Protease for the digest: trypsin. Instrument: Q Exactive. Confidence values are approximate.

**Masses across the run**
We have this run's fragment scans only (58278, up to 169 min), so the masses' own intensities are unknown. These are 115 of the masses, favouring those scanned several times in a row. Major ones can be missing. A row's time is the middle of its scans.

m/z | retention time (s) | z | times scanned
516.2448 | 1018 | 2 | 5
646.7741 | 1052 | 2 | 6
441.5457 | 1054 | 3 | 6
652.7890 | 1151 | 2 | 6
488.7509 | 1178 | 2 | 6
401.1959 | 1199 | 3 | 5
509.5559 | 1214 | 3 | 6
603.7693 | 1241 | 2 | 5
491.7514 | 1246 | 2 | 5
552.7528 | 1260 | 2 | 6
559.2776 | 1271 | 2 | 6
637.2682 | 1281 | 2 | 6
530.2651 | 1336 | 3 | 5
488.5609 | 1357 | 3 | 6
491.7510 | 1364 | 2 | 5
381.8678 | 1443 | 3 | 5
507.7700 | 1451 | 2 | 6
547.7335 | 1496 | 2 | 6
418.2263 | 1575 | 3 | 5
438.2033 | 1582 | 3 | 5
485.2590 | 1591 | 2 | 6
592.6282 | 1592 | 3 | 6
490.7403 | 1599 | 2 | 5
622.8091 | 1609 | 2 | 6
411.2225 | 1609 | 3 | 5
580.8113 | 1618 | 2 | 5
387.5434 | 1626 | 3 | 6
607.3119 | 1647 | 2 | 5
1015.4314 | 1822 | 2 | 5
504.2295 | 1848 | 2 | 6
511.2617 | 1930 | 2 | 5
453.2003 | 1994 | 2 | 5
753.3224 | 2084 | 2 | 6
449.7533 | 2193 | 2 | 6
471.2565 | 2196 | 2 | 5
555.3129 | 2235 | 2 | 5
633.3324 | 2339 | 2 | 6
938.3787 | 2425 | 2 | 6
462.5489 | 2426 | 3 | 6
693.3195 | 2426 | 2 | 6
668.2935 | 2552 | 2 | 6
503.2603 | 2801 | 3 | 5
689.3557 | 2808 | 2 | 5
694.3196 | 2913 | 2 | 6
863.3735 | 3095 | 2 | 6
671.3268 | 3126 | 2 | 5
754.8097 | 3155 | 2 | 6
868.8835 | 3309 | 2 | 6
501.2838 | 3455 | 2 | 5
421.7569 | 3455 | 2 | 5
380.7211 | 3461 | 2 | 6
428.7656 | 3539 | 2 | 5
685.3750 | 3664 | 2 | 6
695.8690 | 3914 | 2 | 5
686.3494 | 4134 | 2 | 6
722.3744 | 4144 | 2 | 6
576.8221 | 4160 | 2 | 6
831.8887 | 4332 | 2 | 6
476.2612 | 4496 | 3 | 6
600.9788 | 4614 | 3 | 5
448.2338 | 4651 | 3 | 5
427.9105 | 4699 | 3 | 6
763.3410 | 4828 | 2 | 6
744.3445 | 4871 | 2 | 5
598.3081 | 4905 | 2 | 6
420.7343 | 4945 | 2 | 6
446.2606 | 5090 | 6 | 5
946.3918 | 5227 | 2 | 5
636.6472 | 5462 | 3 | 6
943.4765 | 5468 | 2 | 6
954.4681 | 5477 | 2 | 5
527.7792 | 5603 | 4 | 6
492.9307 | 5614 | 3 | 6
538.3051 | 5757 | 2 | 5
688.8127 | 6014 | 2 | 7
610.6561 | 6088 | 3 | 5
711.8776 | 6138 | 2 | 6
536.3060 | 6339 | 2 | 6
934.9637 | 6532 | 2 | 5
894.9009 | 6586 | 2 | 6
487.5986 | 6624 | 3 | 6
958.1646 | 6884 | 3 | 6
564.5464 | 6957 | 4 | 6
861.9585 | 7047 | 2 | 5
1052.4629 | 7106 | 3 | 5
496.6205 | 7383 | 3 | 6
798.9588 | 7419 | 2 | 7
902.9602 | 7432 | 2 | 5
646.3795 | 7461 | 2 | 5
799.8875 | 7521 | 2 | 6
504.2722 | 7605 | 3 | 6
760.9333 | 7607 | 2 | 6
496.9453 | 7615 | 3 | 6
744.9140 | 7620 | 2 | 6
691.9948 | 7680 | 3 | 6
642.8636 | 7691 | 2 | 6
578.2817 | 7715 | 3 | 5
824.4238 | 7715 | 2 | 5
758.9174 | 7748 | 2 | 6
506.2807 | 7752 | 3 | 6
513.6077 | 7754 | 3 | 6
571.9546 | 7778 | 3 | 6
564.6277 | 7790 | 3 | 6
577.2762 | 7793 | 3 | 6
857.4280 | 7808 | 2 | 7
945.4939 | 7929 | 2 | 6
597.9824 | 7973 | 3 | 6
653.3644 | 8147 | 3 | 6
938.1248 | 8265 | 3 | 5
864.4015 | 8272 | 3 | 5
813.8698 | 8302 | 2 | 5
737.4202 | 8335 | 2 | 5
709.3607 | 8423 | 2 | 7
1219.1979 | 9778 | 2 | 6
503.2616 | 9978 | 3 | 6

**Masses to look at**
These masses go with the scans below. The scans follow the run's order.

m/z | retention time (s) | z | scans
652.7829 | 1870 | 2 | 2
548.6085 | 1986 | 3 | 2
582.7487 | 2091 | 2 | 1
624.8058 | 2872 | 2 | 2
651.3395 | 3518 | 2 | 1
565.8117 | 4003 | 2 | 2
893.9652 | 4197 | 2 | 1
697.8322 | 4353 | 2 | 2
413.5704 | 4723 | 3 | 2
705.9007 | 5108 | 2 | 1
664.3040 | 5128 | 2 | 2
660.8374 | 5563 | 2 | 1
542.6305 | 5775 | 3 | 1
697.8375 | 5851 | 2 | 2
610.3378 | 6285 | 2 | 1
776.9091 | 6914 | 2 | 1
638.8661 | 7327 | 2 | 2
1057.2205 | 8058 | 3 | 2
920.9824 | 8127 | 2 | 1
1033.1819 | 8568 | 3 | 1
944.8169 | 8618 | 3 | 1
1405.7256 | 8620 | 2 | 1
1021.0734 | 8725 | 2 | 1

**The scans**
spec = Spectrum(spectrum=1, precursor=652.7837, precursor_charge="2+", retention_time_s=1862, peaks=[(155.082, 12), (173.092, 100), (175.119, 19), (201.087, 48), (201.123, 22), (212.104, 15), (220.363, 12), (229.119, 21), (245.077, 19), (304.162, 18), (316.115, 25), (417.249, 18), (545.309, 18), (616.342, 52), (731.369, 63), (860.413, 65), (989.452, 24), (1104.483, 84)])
Suggested sequence: AEDEEDAQIER [very high]
Matched peaks:
a2: 173.092
y1: 175.119
b2: 201.087
ED internal: 245.077
y2: 304.162
b3: 316.115
y3: 417.249
y4: 545.309
y5: 616.342
y6: 731.369
y7: 860.413
y8: 989.452
y9: 1104.483

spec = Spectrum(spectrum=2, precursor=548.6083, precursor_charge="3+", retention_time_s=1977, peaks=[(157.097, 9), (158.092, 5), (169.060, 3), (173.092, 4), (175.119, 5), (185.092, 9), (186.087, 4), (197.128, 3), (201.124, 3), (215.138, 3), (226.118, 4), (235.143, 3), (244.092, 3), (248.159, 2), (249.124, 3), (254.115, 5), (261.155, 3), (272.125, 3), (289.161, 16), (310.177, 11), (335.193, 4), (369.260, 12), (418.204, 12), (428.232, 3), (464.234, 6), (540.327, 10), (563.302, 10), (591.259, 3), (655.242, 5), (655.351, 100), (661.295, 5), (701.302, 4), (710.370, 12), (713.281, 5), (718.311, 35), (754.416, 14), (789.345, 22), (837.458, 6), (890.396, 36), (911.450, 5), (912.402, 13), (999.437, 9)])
Suggested sequence: RIVGNDVTAGNEEGGR [very high]
Matched peaks:
VG internal: 157.097
y1-17: 158.092
TA internal: 173.092
y1: 175.119
VT internal: 201.124
NE internal: 244.092
y3: 289.161
b3: 369.260
y4: 418.204
b8(2+): 428.232
b5: 540.327
b6: 655.351
y6: 661.295
y7: 718.311
b7: 754.416
y8: 789.345
b8-18: 837.458
y9: 890.396

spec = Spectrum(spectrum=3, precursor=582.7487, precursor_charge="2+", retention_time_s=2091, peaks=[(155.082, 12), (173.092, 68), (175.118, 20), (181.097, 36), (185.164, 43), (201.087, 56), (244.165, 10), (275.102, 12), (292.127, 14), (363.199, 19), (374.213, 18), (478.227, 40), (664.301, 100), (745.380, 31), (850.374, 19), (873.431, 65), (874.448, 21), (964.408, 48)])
Suggested sequence: AENGEWDSTR [high]
Matched peaks:
a2: 173.092
y1: 175.118
b2: 201.087
y3: 363.199
y4: 478.227
y5: 664.301
y7: 850.374
y8: 964.408

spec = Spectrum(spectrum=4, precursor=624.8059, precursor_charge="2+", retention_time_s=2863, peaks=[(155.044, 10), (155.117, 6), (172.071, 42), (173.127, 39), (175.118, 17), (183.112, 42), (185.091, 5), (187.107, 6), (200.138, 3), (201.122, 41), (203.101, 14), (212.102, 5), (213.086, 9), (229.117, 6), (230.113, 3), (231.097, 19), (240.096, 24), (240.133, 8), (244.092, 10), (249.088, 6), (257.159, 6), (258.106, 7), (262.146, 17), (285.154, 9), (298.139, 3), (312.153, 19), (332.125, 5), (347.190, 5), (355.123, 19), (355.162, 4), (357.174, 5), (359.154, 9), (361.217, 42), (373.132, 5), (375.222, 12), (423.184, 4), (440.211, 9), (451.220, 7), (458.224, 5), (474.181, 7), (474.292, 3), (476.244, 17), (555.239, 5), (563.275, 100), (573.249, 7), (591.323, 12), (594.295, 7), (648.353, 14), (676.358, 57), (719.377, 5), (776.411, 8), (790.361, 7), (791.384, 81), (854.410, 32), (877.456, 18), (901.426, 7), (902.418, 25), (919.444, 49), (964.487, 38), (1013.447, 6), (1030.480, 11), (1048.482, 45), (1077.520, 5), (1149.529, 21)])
Suggested sequence: VTEQDISDVSR [very high]
Matched peaks:
a2: 173.127
y1: 175.118
b2-18: 183.112
VS internal: 187.107
b2: 201.122
TE-28 internal: 203.101
TE-18 internal: 213.086
DI internal: 229.117
EQ-28 internal: 230.113
TE internal: 231.097
EQ-18 internal: 240.096
QD internal: 244.092
EQ internal: 258.106
y2: 262.146
b3-18: 312.153
EQD-18 internal: 355.123
QDI internal: 357.174
TEQ internal: 359.154
y3: 361.217
EQD internal: 373.132
b4-18: 440.211
y8-18(2+): 451.220
b4: 458.224
TEQD internal: 474.181
y4: 476.244
b5-18: 555.239
y5: 563.275
b5: 573.249
y6: 676.358
y7: 791.384
y8-18: 901.426
y8-17: 902.418
y8: 919.444
y9-18: 1030.480
y9: 1048.482
y10: 1149.529

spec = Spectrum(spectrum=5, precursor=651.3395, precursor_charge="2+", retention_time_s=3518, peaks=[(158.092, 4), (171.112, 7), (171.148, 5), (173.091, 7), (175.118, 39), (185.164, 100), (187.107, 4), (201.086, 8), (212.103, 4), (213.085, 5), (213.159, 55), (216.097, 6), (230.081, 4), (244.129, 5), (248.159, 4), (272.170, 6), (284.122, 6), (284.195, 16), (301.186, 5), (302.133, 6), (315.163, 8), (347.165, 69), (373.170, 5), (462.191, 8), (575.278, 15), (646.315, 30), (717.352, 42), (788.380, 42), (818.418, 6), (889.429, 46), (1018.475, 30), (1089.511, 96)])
Suggested sequence: IVAETAAAIDGDR [very high]
Matched peaks:
y1-17: 158.092
VA internal: 171.112
TA internal: 173.091
y1: 175.118
a2: 185.164
AE internal: 201.086
b2: 213.159
TAA internal: 244.129
AET-18 internal: 284.122
b3: 284.195
AET internal: 302.133
TAAA internal: 315.163
y3: 347.165
AETA internal: 373.170
y4: 462.191
y5: 575.278
y6: 646.315
y7: 717.352
y8: 788.380
y9: 889.429
y10: 1018.475
y11: 1089.511

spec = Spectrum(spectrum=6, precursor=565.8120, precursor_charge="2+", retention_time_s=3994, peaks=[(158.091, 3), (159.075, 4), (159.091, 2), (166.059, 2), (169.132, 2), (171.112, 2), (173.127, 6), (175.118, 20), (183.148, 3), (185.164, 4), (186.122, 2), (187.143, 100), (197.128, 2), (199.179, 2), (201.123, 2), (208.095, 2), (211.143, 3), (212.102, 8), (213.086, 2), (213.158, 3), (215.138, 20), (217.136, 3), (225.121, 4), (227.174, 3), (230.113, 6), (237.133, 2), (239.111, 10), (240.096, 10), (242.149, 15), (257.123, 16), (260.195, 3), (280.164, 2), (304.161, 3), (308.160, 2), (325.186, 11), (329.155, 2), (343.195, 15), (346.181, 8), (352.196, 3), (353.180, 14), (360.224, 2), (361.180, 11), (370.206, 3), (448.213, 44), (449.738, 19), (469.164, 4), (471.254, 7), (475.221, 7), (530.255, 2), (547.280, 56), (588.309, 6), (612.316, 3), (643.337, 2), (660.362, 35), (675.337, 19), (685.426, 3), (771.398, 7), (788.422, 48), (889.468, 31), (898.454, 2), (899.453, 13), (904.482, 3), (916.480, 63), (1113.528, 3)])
Suggested sequence: TIQQIVSGER [very high]
Matched peaks:
y1-17: 158.091
y1: 175.118
IV-28 internal: 185.164
a2: 187.143
b2-18: 197.128
IV internal: 213.158
b2: 215.138
IQ internal: 242.149
QQ internal: 257.123
y2: 304.161
b3-18: 325.186
b3: 343.195
y3: 361.180
IQQ internal: 370.206
y4: 448.213
y8-18(2+): 449.738
b4: 471.254
y5-17: 530.255
y5: 547.280
y6-17: 643.337
y6: 660.362
y7-17: 771.398
y7: 788.422
y8-17: 899.453
y8: 916.480

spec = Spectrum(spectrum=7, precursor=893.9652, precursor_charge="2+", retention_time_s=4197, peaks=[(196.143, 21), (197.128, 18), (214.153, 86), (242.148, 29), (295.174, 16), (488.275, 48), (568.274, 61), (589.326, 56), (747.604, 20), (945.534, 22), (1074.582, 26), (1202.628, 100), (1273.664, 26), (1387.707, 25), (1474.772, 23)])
Suggested sequence: QIASNAGAEASVVTNQVK [very high]
Matched peaks:
a2: 214.153
b2: 242.148
b3-18: 295.174
y4: 488.275
b6-17: 568.274
y5: 589.326
y9: 945.534
y12: 1202.628
y13: 1273.664
y14: 1387.707

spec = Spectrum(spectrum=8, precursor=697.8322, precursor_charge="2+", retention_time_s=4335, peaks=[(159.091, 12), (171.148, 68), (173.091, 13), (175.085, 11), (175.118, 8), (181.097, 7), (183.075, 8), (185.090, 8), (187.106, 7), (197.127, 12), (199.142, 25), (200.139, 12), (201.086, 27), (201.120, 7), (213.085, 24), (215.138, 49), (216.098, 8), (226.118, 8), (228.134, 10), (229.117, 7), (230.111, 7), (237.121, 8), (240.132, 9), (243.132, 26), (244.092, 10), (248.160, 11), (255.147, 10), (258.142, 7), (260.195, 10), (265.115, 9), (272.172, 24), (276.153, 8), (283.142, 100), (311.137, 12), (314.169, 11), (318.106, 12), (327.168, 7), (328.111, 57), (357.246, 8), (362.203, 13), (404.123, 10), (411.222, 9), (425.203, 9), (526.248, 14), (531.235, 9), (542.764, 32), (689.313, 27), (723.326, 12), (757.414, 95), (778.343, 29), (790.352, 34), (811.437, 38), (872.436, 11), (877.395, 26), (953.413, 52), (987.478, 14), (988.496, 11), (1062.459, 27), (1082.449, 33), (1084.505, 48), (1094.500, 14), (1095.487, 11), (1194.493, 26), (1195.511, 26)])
Suggested sequence: no confident match

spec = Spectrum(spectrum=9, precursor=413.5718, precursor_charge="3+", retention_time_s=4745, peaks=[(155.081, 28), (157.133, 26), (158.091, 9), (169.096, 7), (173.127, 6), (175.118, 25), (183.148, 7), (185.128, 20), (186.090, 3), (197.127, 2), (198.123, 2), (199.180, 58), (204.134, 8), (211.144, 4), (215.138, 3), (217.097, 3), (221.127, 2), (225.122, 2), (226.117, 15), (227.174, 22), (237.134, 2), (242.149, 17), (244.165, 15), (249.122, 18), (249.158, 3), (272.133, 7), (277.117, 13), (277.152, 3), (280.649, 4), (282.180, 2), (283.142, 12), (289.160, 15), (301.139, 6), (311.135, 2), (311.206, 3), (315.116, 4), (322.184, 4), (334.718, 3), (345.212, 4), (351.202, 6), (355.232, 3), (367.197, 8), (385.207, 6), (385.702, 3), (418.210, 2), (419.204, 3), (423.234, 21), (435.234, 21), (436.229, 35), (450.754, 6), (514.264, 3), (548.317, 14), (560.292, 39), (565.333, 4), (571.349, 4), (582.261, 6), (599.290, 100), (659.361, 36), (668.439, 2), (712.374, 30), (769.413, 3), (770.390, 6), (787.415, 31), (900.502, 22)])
Suggested sequence: GPAILQVHTFR [very high]
Matched peaks:
b2: 155.081
y1-17: 158.091
y1: 175.118
a3: 198.123
b3: 226.117
y4-17(2+): 272.133
y4(2+): 280.649
PAI internal: 282.180
y2: 322.184
ILQ internal: 355.232
y6-18(2+): 385.207
y6-17(2+): 385.702
y3: 423.234
y7(2+): 450.754
y4: 560.292
y5: 659.361
y6-18: 769.413
y6-17: 770.390
y6: 787.415
y7: 900.502

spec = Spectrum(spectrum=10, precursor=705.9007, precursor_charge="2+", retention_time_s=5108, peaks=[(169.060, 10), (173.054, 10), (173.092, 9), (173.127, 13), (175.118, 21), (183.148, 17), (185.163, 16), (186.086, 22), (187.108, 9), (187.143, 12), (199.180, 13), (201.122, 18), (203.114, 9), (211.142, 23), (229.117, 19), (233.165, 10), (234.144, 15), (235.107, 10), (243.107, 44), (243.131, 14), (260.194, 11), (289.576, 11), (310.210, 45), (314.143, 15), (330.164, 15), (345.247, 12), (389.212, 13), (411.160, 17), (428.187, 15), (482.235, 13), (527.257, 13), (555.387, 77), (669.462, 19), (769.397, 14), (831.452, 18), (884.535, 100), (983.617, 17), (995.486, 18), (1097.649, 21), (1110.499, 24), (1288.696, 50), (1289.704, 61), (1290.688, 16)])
Suggested sequence: ANQNVSELPIVVK [high]
Matched peaks:
b2-17: 169.060
b2: 186.086
PIV internal: 310.210
b3: 314.143
SEL internal: 330.164
y3: 345.247
b4-17: 411.160
b4: 428.187
b5: 527.257
y5: 555.387
y8: 884.535
y9: 983.617
y10: 1097.649

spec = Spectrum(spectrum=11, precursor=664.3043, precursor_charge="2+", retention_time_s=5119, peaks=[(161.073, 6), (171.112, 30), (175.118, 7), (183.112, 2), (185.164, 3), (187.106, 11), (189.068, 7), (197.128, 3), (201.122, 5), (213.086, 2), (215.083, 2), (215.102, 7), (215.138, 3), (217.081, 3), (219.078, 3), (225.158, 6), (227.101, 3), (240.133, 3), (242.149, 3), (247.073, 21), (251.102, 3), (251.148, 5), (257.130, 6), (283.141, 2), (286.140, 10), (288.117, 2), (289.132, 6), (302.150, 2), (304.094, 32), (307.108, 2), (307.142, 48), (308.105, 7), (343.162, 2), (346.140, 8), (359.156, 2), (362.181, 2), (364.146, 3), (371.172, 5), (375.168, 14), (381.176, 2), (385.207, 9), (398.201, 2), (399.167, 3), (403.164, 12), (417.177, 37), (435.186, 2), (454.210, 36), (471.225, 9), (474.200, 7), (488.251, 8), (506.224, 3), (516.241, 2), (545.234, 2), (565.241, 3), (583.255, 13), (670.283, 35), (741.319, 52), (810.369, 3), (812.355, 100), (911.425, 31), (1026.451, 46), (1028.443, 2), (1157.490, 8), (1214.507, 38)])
Suggested sequence: IGMDVAASEFC(cam)K [very high]
Matched peaks:
GM-28 internal: 161.073
b2: 171.112
DV-28 internal: 187.106
GM internal: 189.068
DV internal: 215.102
SE internal: 217.081
MD-28 internal: 219.078
VAA internal: 242.149
MD internal: 247.073
DVA internal: 286.140
ASE internal: 288.117
y2-18: 289.132
b3: 302.150
GMD internal: 304.094
y2: 307.142
FC(cam) internal: 308.105
MDV internal: 346.140
AASE internal: 359.156
SEF internal: 364.146
b4-18: 399.167
GMDV internal: 403.164
b4: 417.177
ASEF internal: 435.186
y3: 454.210
a5: 488.251
b5: 516.241
y4-18: 565.241
y4: 583.255
y5: 670.283
y6: 741.319
y7: 812.355
y8: 911.425
y9: 1026.451
y10: 1157.490
y11: 1214.507

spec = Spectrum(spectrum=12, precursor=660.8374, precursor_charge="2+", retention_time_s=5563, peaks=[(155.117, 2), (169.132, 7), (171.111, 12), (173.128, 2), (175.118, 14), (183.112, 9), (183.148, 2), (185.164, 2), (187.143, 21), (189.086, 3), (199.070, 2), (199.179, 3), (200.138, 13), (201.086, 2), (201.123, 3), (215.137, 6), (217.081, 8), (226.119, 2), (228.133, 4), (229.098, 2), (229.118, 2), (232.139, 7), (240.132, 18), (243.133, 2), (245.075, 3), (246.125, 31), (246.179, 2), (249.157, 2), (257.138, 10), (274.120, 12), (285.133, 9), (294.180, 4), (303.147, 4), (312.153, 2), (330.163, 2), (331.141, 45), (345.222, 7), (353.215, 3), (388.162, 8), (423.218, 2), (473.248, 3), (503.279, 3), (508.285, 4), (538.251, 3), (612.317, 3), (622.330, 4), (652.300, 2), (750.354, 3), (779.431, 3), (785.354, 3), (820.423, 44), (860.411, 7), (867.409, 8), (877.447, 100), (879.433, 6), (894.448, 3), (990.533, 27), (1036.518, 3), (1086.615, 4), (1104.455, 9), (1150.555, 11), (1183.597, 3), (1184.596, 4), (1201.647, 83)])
Suggested sequence: GIC(cam)LGPTNYLGR [very high]
Matched peaks:
b2: 171.111
y1: 175.118
y2: 232.139
IC(cam)-28 internal: 246.125
IC(cam) internal: 274.120
a3: 303.147
b3: 331.141
y3: 345.222
y4: 508.285
y5: 622.330
y7: 820.423
y8-17: 860.411
y8: 877.447
y9: 990.533
y10: 1150.555

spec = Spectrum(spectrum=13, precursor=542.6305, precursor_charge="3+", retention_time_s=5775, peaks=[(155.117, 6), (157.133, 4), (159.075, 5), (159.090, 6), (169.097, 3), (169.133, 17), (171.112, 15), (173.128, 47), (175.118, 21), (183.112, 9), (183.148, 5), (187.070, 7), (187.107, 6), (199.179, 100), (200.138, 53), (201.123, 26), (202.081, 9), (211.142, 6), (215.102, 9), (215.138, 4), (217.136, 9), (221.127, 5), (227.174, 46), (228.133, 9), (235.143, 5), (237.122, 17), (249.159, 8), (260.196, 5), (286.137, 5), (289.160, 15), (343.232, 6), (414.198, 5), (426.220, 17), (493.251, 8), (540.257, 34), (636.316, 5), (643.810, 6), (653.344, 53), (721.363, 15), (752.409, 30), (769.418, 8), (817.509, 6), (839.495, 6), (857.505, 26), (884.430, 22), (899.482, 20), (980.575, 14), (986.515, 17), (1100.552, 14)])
Suggested sequence: LLLGENSFVLNHNR [very high]
Matched peaks:
GE-28 internal: 159.075
LG internal: 171.112
y1: 175.118
GE internal: 187.070
a2: 199.179
LN-28 internal: 200.138
NS internal: 202.081
b2: 227.174
LN internal: 228.133
y2: 289.160
LGEN internal: 414.198
y3: 426.220
y4: 540.257
y5-17: 636.316
y11(2+): 643.810
y5: 653.344
y6: 752.409
y7: 899.482
y8: 986.515
y9: 1100.552

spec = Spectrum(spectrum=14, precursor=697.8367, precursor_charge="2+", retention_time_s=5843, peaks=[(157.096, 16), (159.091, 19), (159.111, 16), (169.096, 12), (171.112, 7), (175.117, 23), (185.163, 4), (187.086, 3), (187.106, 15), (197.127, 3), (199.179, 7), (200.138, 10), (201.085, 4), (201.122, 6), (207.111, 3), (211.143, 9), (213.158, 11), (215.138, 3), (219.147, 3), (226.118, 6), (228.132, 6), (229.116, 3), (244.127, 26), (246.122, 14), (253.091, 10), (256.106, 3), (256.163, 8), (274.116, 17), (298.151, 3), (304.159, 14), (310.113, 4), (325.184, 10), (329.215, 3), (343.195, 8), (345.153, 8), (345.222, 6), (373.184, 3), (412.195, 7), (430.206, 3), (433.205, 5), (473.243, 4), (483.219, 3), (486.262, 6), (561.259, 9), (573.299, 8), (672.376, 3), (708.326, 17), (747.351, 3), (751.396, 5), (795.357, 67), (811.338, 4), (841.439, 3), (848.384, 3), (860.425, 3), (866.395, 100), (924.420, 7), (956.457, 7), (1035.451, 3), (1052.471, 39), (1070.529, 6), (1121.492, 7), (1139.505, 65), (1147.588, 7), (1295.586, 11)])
Suggested sequence: VGVSWASFQEER [very high]
Matched peaks:
b2: 157.096
W immonium: 159.091
VS-28 internal: 159.111
VS-18 internal: 169.096
y1: 175.117
VS internal: 187.106
GVS-18 internal: 226.118
GVS internal: 244.127
SW-28 internal: 246.122
SW-18 internal: 256.106
b3: 256.163
SW internal: 274.116
y2: 304.159
b4-18: 325.184
b4: 343.195
SWA internal: 345.153
VSW internal: 373.184
GVSW internal: 430.206
y3: 433.205
y4: 561.259
y5: 708.326
y6: 795.357
y7-18: 848.384
y7: 866.395
y8-17: 1035.451
y8: 1052.471
y9-18: 1121.492
y9: 1139.505
y11: 1295.586

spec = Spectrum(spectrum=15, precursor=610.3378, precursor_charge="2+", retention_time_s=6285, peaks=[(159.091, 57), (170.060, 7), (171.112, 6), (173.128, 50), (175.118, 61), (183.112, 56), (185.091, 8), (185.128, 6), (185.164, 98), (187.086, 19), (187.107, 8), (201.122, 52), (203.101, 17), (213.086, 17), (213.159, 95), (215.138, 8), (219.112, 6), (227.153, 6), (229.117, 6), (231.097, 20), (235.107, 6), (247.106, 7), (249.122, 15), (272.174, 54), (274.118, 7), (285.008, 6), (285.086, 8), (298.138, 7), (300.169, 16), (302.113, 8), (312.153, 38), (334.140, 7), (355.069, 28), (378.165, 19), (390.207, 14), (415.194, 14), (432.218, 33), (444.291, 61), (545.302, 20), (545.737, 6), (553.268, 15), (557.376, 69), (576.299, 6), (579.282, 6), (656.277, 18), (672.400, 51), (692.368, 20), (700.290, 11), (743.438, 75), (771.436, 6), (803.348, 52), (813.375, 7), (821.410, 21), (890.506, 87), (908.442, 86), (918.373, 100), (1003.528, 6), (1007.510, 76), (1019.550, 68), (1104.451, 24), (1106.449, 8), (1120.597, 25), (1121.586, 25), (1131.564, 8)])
Suggested sequence: VLVSEFLGAER [very high]
Matched peaks:
y1: 175.118
a2: 185.164
b2: 213.159
y4-17: 415.194
y4: 432.218
y5: 545.302
y6: 692.368
y7: 821.410
y8: 908.442
y9: 1007.510
y10: 1120.597

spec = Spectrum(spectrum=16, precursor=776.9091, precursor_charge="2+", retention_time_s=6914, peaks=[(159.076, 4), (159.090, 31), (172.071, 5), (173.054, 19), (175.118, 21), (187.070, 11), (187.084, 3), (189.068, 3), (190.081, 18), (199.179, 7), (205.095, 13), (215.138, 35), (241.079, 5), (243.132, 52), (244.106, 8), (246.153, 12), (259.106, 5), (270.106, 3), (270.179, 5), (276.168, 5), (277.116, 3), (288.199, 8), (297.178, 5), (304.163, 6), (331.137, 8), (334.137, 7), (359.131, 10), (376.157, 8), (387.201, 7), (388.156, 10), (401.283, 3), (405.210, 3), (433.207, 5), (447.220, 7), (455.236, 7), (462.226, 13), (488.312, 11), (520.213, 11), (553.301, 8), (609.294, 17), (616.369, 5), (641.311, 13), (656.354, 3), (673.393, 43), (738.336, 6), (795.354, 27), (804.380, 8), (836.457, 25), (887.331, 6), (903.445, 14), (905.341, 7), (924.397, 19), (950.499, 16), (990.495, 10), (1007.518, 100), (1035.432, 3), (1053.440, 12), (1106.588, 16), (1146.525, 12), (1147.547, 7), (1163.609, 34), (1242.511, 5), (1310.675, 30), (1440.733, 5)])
Suggested sequence: IEFGVGNYGQSLLR [very high]
Matched peaks:
GN internal: 172.071
y1: 175.118
FG internal: 205.095
a2: 215.138
b2: 243.132
EF-18 internal: 259.106
EF internal: 277.116
y2: 288.199
FGV internal: 304.163
EFG internal: 334.137
y3: 401.283
EFGV internal: 433.207
b4: 447.220
y4: 488.312
y5: 616.369
y6: 673.393
y7: 836.457
y8: 950.499
y9-17: 990.495
y9: 1007.518
y10: 1106.588
y11: 1163.609
y12: 1310.675
Another precursor seems to contribute: AFVHWYVGEGMEEGEFSEAR, 3+, precursor 777.34. Ions: y2 246.153, b4 455.236, y4 462.226, y5 609.294, b5 641.311, y6 738.336, y7 795.354, b6 804.380, b7 903.445, y8 924.397, y9 1053.440, b10 1146.525

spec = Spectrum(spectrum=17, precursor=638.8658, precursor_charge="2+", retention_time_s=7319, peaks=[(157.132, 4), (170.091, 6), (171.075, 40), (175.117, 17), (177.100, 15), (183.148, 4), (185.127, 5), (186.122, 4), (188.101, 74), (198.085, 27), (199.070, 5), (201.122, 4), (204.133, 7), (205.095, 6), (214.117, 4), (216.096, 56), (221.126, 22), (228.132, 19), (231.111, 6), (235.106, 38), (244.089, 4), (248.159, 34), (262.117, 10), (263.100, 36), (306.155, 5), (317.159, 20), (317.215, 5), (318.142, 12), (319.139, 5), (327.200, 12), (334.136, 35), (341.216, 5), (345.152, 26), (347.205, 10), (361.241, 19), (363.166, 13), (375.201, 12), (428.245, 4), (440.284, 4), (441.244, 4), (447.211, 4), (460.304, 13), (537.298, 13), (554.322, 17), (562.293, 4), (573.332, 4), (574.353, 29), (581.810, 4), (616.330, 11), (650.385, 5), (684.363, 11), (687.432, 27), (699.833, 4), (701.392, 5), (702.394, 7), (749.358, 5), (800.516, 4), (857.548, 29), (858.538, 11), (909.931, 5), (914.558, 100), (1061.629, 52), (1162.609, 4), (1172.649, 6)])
Suggested sequence: NTFGGLINVITK [very high]
Matched peaks:
FG-28 internal: 177.100
NV-28 internal: 186.122
a2: 188.101
b2-18: 198.085
b2-17: 199.070
FG internal: 205.095
NV internal: 214.117
b2: 216.096
IN internal: 228.132
y2: 248.159
FGG internal: 262.117
INV internal: 327.200
LIN internal: 341.216
b3-18: 345.152
y3: 361.241
b3: 363.166
FGGL internal: 375.201
NVIT internal: 428.245
LINV internal: 440.284
y4: 460.304
y11-17(2+): 573.332
y5: 574.353
y6: 687.432
y7: 800.516
y8: 857.548
y9: 914.558
y10: 1061.629

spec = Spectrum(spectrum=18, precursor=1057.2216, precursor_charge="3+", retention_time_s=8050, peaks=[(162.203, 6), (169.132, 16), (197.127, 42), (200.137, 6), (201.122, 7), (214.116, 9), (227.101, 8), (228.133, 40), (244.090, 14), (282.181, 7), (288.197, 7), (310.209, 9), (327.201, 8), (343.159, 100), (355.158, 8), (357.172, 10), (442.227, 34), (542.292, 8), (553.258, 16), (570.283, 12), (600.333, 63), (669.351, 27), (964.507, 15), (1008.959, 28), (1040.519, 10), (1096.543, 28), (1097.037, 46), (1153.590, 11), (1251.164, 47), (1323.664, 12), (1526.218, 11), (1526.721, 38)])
Suggested sequence: VQDINVPVLPESVADASIATWHVQPGEAVK [low]
Matched peaks:
VP-28 internal: 169.132
VP internal: 197.127
a2: 200.137
SI internal: 201.122
NV internal: 214.116
PE internal: 227.101
b2: 228.133
QD internal: 244.090
PVL internal: 310.209
INV internal: 327.201
b3: 343.159
PGEA internal: 355.158
QDI internal: 357.172
DINV internal: 442.227
a5: 542.292
b5-17: 553.258
b5: 570.283
y6: 600.333
b6: 669.351
y9: 964.507
y21(2+): 1096.543
y21(2+) isotope: 1097.037

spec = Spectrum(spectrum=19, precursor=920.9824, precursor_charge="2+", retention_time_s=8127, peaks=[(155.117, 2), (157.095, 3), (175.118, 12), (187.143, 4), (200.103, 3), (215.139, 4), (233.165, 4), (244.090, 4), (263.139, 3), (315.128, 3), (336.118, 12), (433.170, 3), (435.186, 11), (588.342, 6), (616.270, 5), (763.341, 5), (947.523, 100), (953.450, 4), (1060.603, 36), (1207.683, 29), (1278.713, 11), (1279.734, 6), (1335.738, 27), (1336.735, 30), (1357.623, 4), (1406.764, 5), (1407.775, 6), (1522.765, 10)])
Suggested sequence: VGYDAGAFLPYVTGGVVR [very high]
Matched peaks:
b2: 157.095
y1: 175.118
AGA internal: 200.103
DAG internal: 244.090
YV internal: 263.139
DAGA internal: 315.128
GYD internal: 336.118
b4: 435.186
y6: 588.342
b7-18: 616.270
b8-18: 763.341
y9: 947.523
y10: 1060.603
y11: 1207.683
y12: 1278.713
y13: 1335.738
y13 isotope: 1336.735
y14: 1406.764
y14 isotope: 1407.775

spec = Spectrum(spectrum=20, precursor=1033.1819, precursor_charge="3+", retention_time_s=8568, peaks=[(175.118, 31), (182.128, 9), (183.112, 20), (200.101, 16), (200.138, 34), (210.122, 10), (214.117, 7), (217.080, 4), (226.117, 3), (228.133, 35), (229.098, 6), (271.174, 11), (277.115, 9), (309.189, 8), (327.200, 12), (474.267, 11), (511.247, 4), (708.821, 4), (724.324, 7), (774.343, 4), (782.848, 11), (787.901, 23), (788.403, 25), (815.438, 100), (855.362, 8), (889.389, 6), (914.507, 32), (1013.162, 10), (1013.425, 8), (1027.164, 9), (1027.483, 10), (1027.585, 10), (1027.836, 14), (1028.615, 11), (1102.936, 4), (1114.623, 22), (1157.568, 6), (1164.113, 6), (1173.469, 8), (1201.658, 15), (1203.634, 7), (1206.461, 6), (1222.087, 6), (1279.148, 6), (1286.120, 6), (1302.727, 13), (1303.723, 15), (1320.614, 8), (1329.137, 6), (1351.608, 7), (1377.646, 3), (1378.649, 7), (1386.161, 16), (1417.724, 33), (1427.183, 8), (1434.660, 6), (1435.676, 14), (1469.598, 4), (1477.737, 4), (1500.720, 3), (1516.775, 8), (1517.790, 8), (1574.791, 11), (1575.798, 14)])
Suggested sequence: QVVNSQQTNEGLNFVDTSSLVPMIAIDR with a sodium ion in place of a proton (+21.982 Da); the site is not settled [high]
Matched peaks:
y1: 175.118
a2: 200.138
b2-18: 210.122
VN internal: 214.117
DT internal: 217.080
b2: 228.133
PM internal: 229.098
b3-18: 309.189
b3: 327.200
y4: 474.267
b5-17: 511.247
y7: 815.438
y8: 914.507
prec-18(3+): 1027.164
prec-17(3+): 1027.483
y9: 1027.585
y10: 1114.623
y21(2+): 1157.568
y11: 1201.658
b12: 1320.614
y24(2+): 1329.137
y25-17(2+): 1377.646
y25(2+): 1386.161
y13: 1417.724
y26-17(2+): 1427.183
b13: 1434.660
y26(2+): 1435.676
y14: 1516.775
y14 isotope: 1517.790

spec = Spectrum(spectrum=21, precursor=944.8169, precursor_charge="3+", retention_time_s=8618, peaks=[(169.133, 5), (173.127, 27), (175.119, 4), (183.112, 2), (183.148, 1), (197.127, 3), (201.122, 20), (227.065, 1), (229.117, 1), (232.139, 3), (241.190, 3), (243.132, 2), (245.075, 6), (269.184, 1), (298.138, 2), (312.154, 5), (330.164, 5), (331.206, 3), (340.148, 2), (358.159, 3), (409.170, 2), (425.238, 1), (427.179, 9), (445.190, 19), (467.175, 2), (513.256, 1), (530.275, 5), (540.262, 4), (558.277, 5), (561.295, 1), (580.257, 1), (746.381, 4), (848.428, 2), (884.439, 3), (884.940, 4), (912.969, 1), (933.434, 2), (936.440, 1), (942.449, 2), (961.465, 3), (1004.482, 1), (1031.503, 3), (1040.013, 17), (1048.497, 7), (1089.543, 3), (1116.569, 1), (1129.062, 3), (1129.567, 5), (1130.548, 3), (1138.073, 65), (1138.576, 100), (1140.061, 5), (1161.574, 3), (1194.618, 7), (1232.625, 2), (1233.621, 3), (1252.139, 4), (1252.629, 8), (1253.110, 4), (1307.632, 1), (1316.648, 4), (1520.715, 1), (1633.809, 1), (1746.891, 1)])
Suggested sequence: SIEDLPVPVDILSAEALSNTGQTEVGR with a sodium ion in place of a proton (+21.982 Da); the site is not settled [high]
Matched peaks:
PV-28 internal: 169.133
a2: 173.127
y1: 175.119
b2-18: 183.112
PV internal: 197.127
b2: 201.122
ED-18 internal: 227.065
DL internal: 229.117
y2: 232.139
IE internal: 243.132
ED internal: 245.075
b3-18: 312.154
b3: 330.164
y3: 331.206
IED-18 internal: 340.148
IED internal: 358.159
DLPV internal: 425.238
b4-18: 427.179
b4: 445.190
a5: 530.275
b5-18: 540.262
b5: 558.277
y5: 561.295
y7: 746.381
y17(2+): 884.439
y17(2+) isotope: 884.940
y18-17(2+): 933.434
y9: 961.465
y20-17(2+): 1031.503
y20(2+): 1040.013
y10: 1048.497
y21(2+): 1089.543
y22-18(2+): 1129.062
y22-17(2+): 1129.567
y22(2+): 1138.073
y22(2+) isotope: 1138.576
y11: 1161.574
y23(2+): 1194.618
y12: 1232.625
y12 isotope: 1233.621
y24(2+): 1252.139
y25-18(2+): 1307.632
y25(2+): 1316.648

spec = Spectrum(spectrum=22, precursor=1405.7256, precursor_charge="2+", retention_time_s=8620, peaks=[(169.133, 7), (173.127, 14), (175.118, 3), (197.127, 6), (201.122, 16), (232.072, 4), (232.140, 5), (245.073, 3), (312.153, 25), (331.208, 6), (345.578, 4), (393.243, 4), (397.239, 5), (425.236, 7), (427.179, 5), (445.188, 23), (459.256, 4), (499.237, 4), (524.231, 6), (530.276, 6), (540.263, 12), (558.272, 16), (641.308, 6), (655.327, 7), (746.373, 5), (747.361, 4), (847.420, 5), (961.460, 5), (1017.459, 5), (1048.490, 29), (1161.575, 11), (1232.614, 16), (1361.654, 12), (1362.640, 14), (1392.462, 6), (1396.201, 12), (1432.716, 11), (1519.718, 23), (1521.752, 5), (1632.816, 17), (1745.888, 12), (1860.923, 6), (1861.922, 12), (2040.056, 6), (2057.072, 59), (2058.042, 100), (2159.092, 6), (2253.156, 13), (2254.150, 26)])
Compared with scan 21, this peptide measures about 21.99 Da lighter. The peaks in common include that scan's y1, y2, y3, y7, y9, y10, y11 and y12.
Suggested sequence: SIEDLPVPVDILSAEALSNTGQTEVGR [very high]
Matched peaks:
PV-28 internal: 169.133
a2: 173.127
y1: 175.118
PV internal: 197.127
b2: 201.122
y2: 232.140
ED internal: 245.073
b3-18: 312.153
y3: 331.208
DLPV internal: 425.236
b4-18: 427.179
b4: 445.188
a5: 530.276
b5-18: 540.263
b5: 558.272
b6: 655.327
y7: 746.373
y8: 847.420
y9: 961.460
y10: 1048.490
y11: 1161.575
y12: 1232.614
y13: 1361.654
y14: 1432.716
y15: 1519.718
y16: 1632.816
y17: 1745.888
y18: 1860.923
y18 isotope: 1861.922
y22: 2253.156
y22 isotope: 2254.150

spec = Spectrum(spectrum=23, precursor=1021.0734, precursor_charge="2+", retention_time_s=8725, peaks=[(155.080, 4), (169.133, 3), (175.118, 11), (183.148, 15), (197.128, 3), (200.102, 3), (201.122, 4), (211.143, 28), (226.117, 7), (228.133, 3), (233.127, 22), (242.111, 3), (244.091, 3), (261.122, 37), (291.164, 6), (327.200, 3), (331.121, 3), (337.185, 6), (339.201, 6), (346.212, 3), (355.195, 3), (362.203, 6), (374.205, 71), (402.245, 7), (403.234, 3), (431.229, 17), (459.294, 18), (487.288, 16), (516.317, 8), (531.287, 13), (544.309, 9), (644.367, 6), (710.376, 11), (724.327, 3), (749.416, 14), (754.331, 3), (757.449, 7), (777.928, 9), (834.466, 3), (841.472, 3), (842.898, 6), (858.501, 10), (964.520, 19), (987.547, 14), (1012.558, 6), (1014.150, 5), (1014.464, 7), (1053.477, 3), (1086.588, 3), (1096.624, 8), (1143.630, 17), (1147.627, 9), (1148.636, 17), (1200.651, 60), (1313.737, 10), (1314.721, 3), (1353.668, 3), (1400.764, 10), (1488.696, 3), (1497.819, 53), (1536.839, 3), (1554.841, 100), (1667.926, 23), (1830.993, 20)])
Suggested sequence: IPYIGPSLGGVETLVE(me)QVR [very low]
Matched peaks:
GP internal: 155.080
y1: 175.118
a2: 183.148
SL internal: 201.122
b2: 211.143
QV internal: 228.133
PY-28 internal: 233.127
GPS internal: 242.111
PY internal: 261.122
LGGV internal: 327.200
a3: 346.212
IGPS internal: 355.195
b3: 374.205
y3: 402.245
PYIG internal: 431.229
a4: 459.294
b4: 487.288
a5: 516.317
b5: 544.309
y5: 644.367
b7-18: 710.376
y14(2+): 749.416
y6: 757.449
y15(2+): 777.928
y16(2+): 834.466
b8: 841.472
y7: 858.501
y18(2+): 964.520
y8: 987.547
prec-17(2+): 1012.558
y10: 1143.630
y11: 1200.651
y12: 1313.737
y13: 1400.764
y14: 1497.819
y15-18: 1536.839
y15: 1554.841
y16: 1667.926
y17: 1830.993

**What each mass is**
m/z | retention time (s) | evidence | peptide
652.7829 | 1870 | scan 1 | AEDEEDAQIER
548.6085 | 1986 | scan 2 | RIVGNDVTAGNEEGGR
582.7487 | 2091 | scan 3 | AENGEWDSTR
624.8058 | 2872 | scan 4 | VTEQDISDVSR
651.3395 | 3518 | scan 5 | IVAETAAAIDGDR
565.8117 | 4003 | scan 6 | TIQQIVSGER
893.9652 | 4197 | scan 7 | QIASNAGAEASVVTNQVK
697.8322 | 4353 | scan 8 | unassigned
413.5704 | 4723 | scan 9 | GPAILQVHTFR
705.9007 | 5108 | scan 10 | ANQNVSELPIVVK
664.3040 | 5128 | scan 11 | IGMDVAASEFC(cam)K
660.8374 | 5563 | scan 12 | GIC(cam)LGPTNYLGR
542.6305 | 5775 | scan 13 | LLLGENSFVLNHNR
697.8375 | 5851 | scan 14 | VGVSWASFQEER
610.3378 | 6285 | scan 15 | VLVSEFLGAER
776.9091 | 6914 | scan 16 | IEFGVGNYGQSLLR
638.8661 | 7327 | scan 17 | NTFGGLINVITK
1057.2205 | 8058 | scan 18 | VQDINVPVLPESVADASIATWHVQPGEAVK (uncertain)
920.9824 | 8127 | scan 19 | VGYDAGAFLPYVTGGVVR
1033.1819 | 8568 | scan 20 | QVVNSQQTNEGLNFVDTSSLVPMIAIDR and a sodium ion in place of a proton (+21.982 Da), position not fixed by the fragments
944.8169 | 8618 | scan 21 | SIEDLPVPVDILSAEALSNTGQTEVGR plus a sodium ion in place of a proton (+21.982 Da), site not determined
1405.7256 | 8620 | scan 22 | SIEDLPVPVDILSAEALSNTGQTEVGR
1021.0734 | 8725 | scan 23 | IPYIGPSLGGVETLVE(me)QVR (only a guess)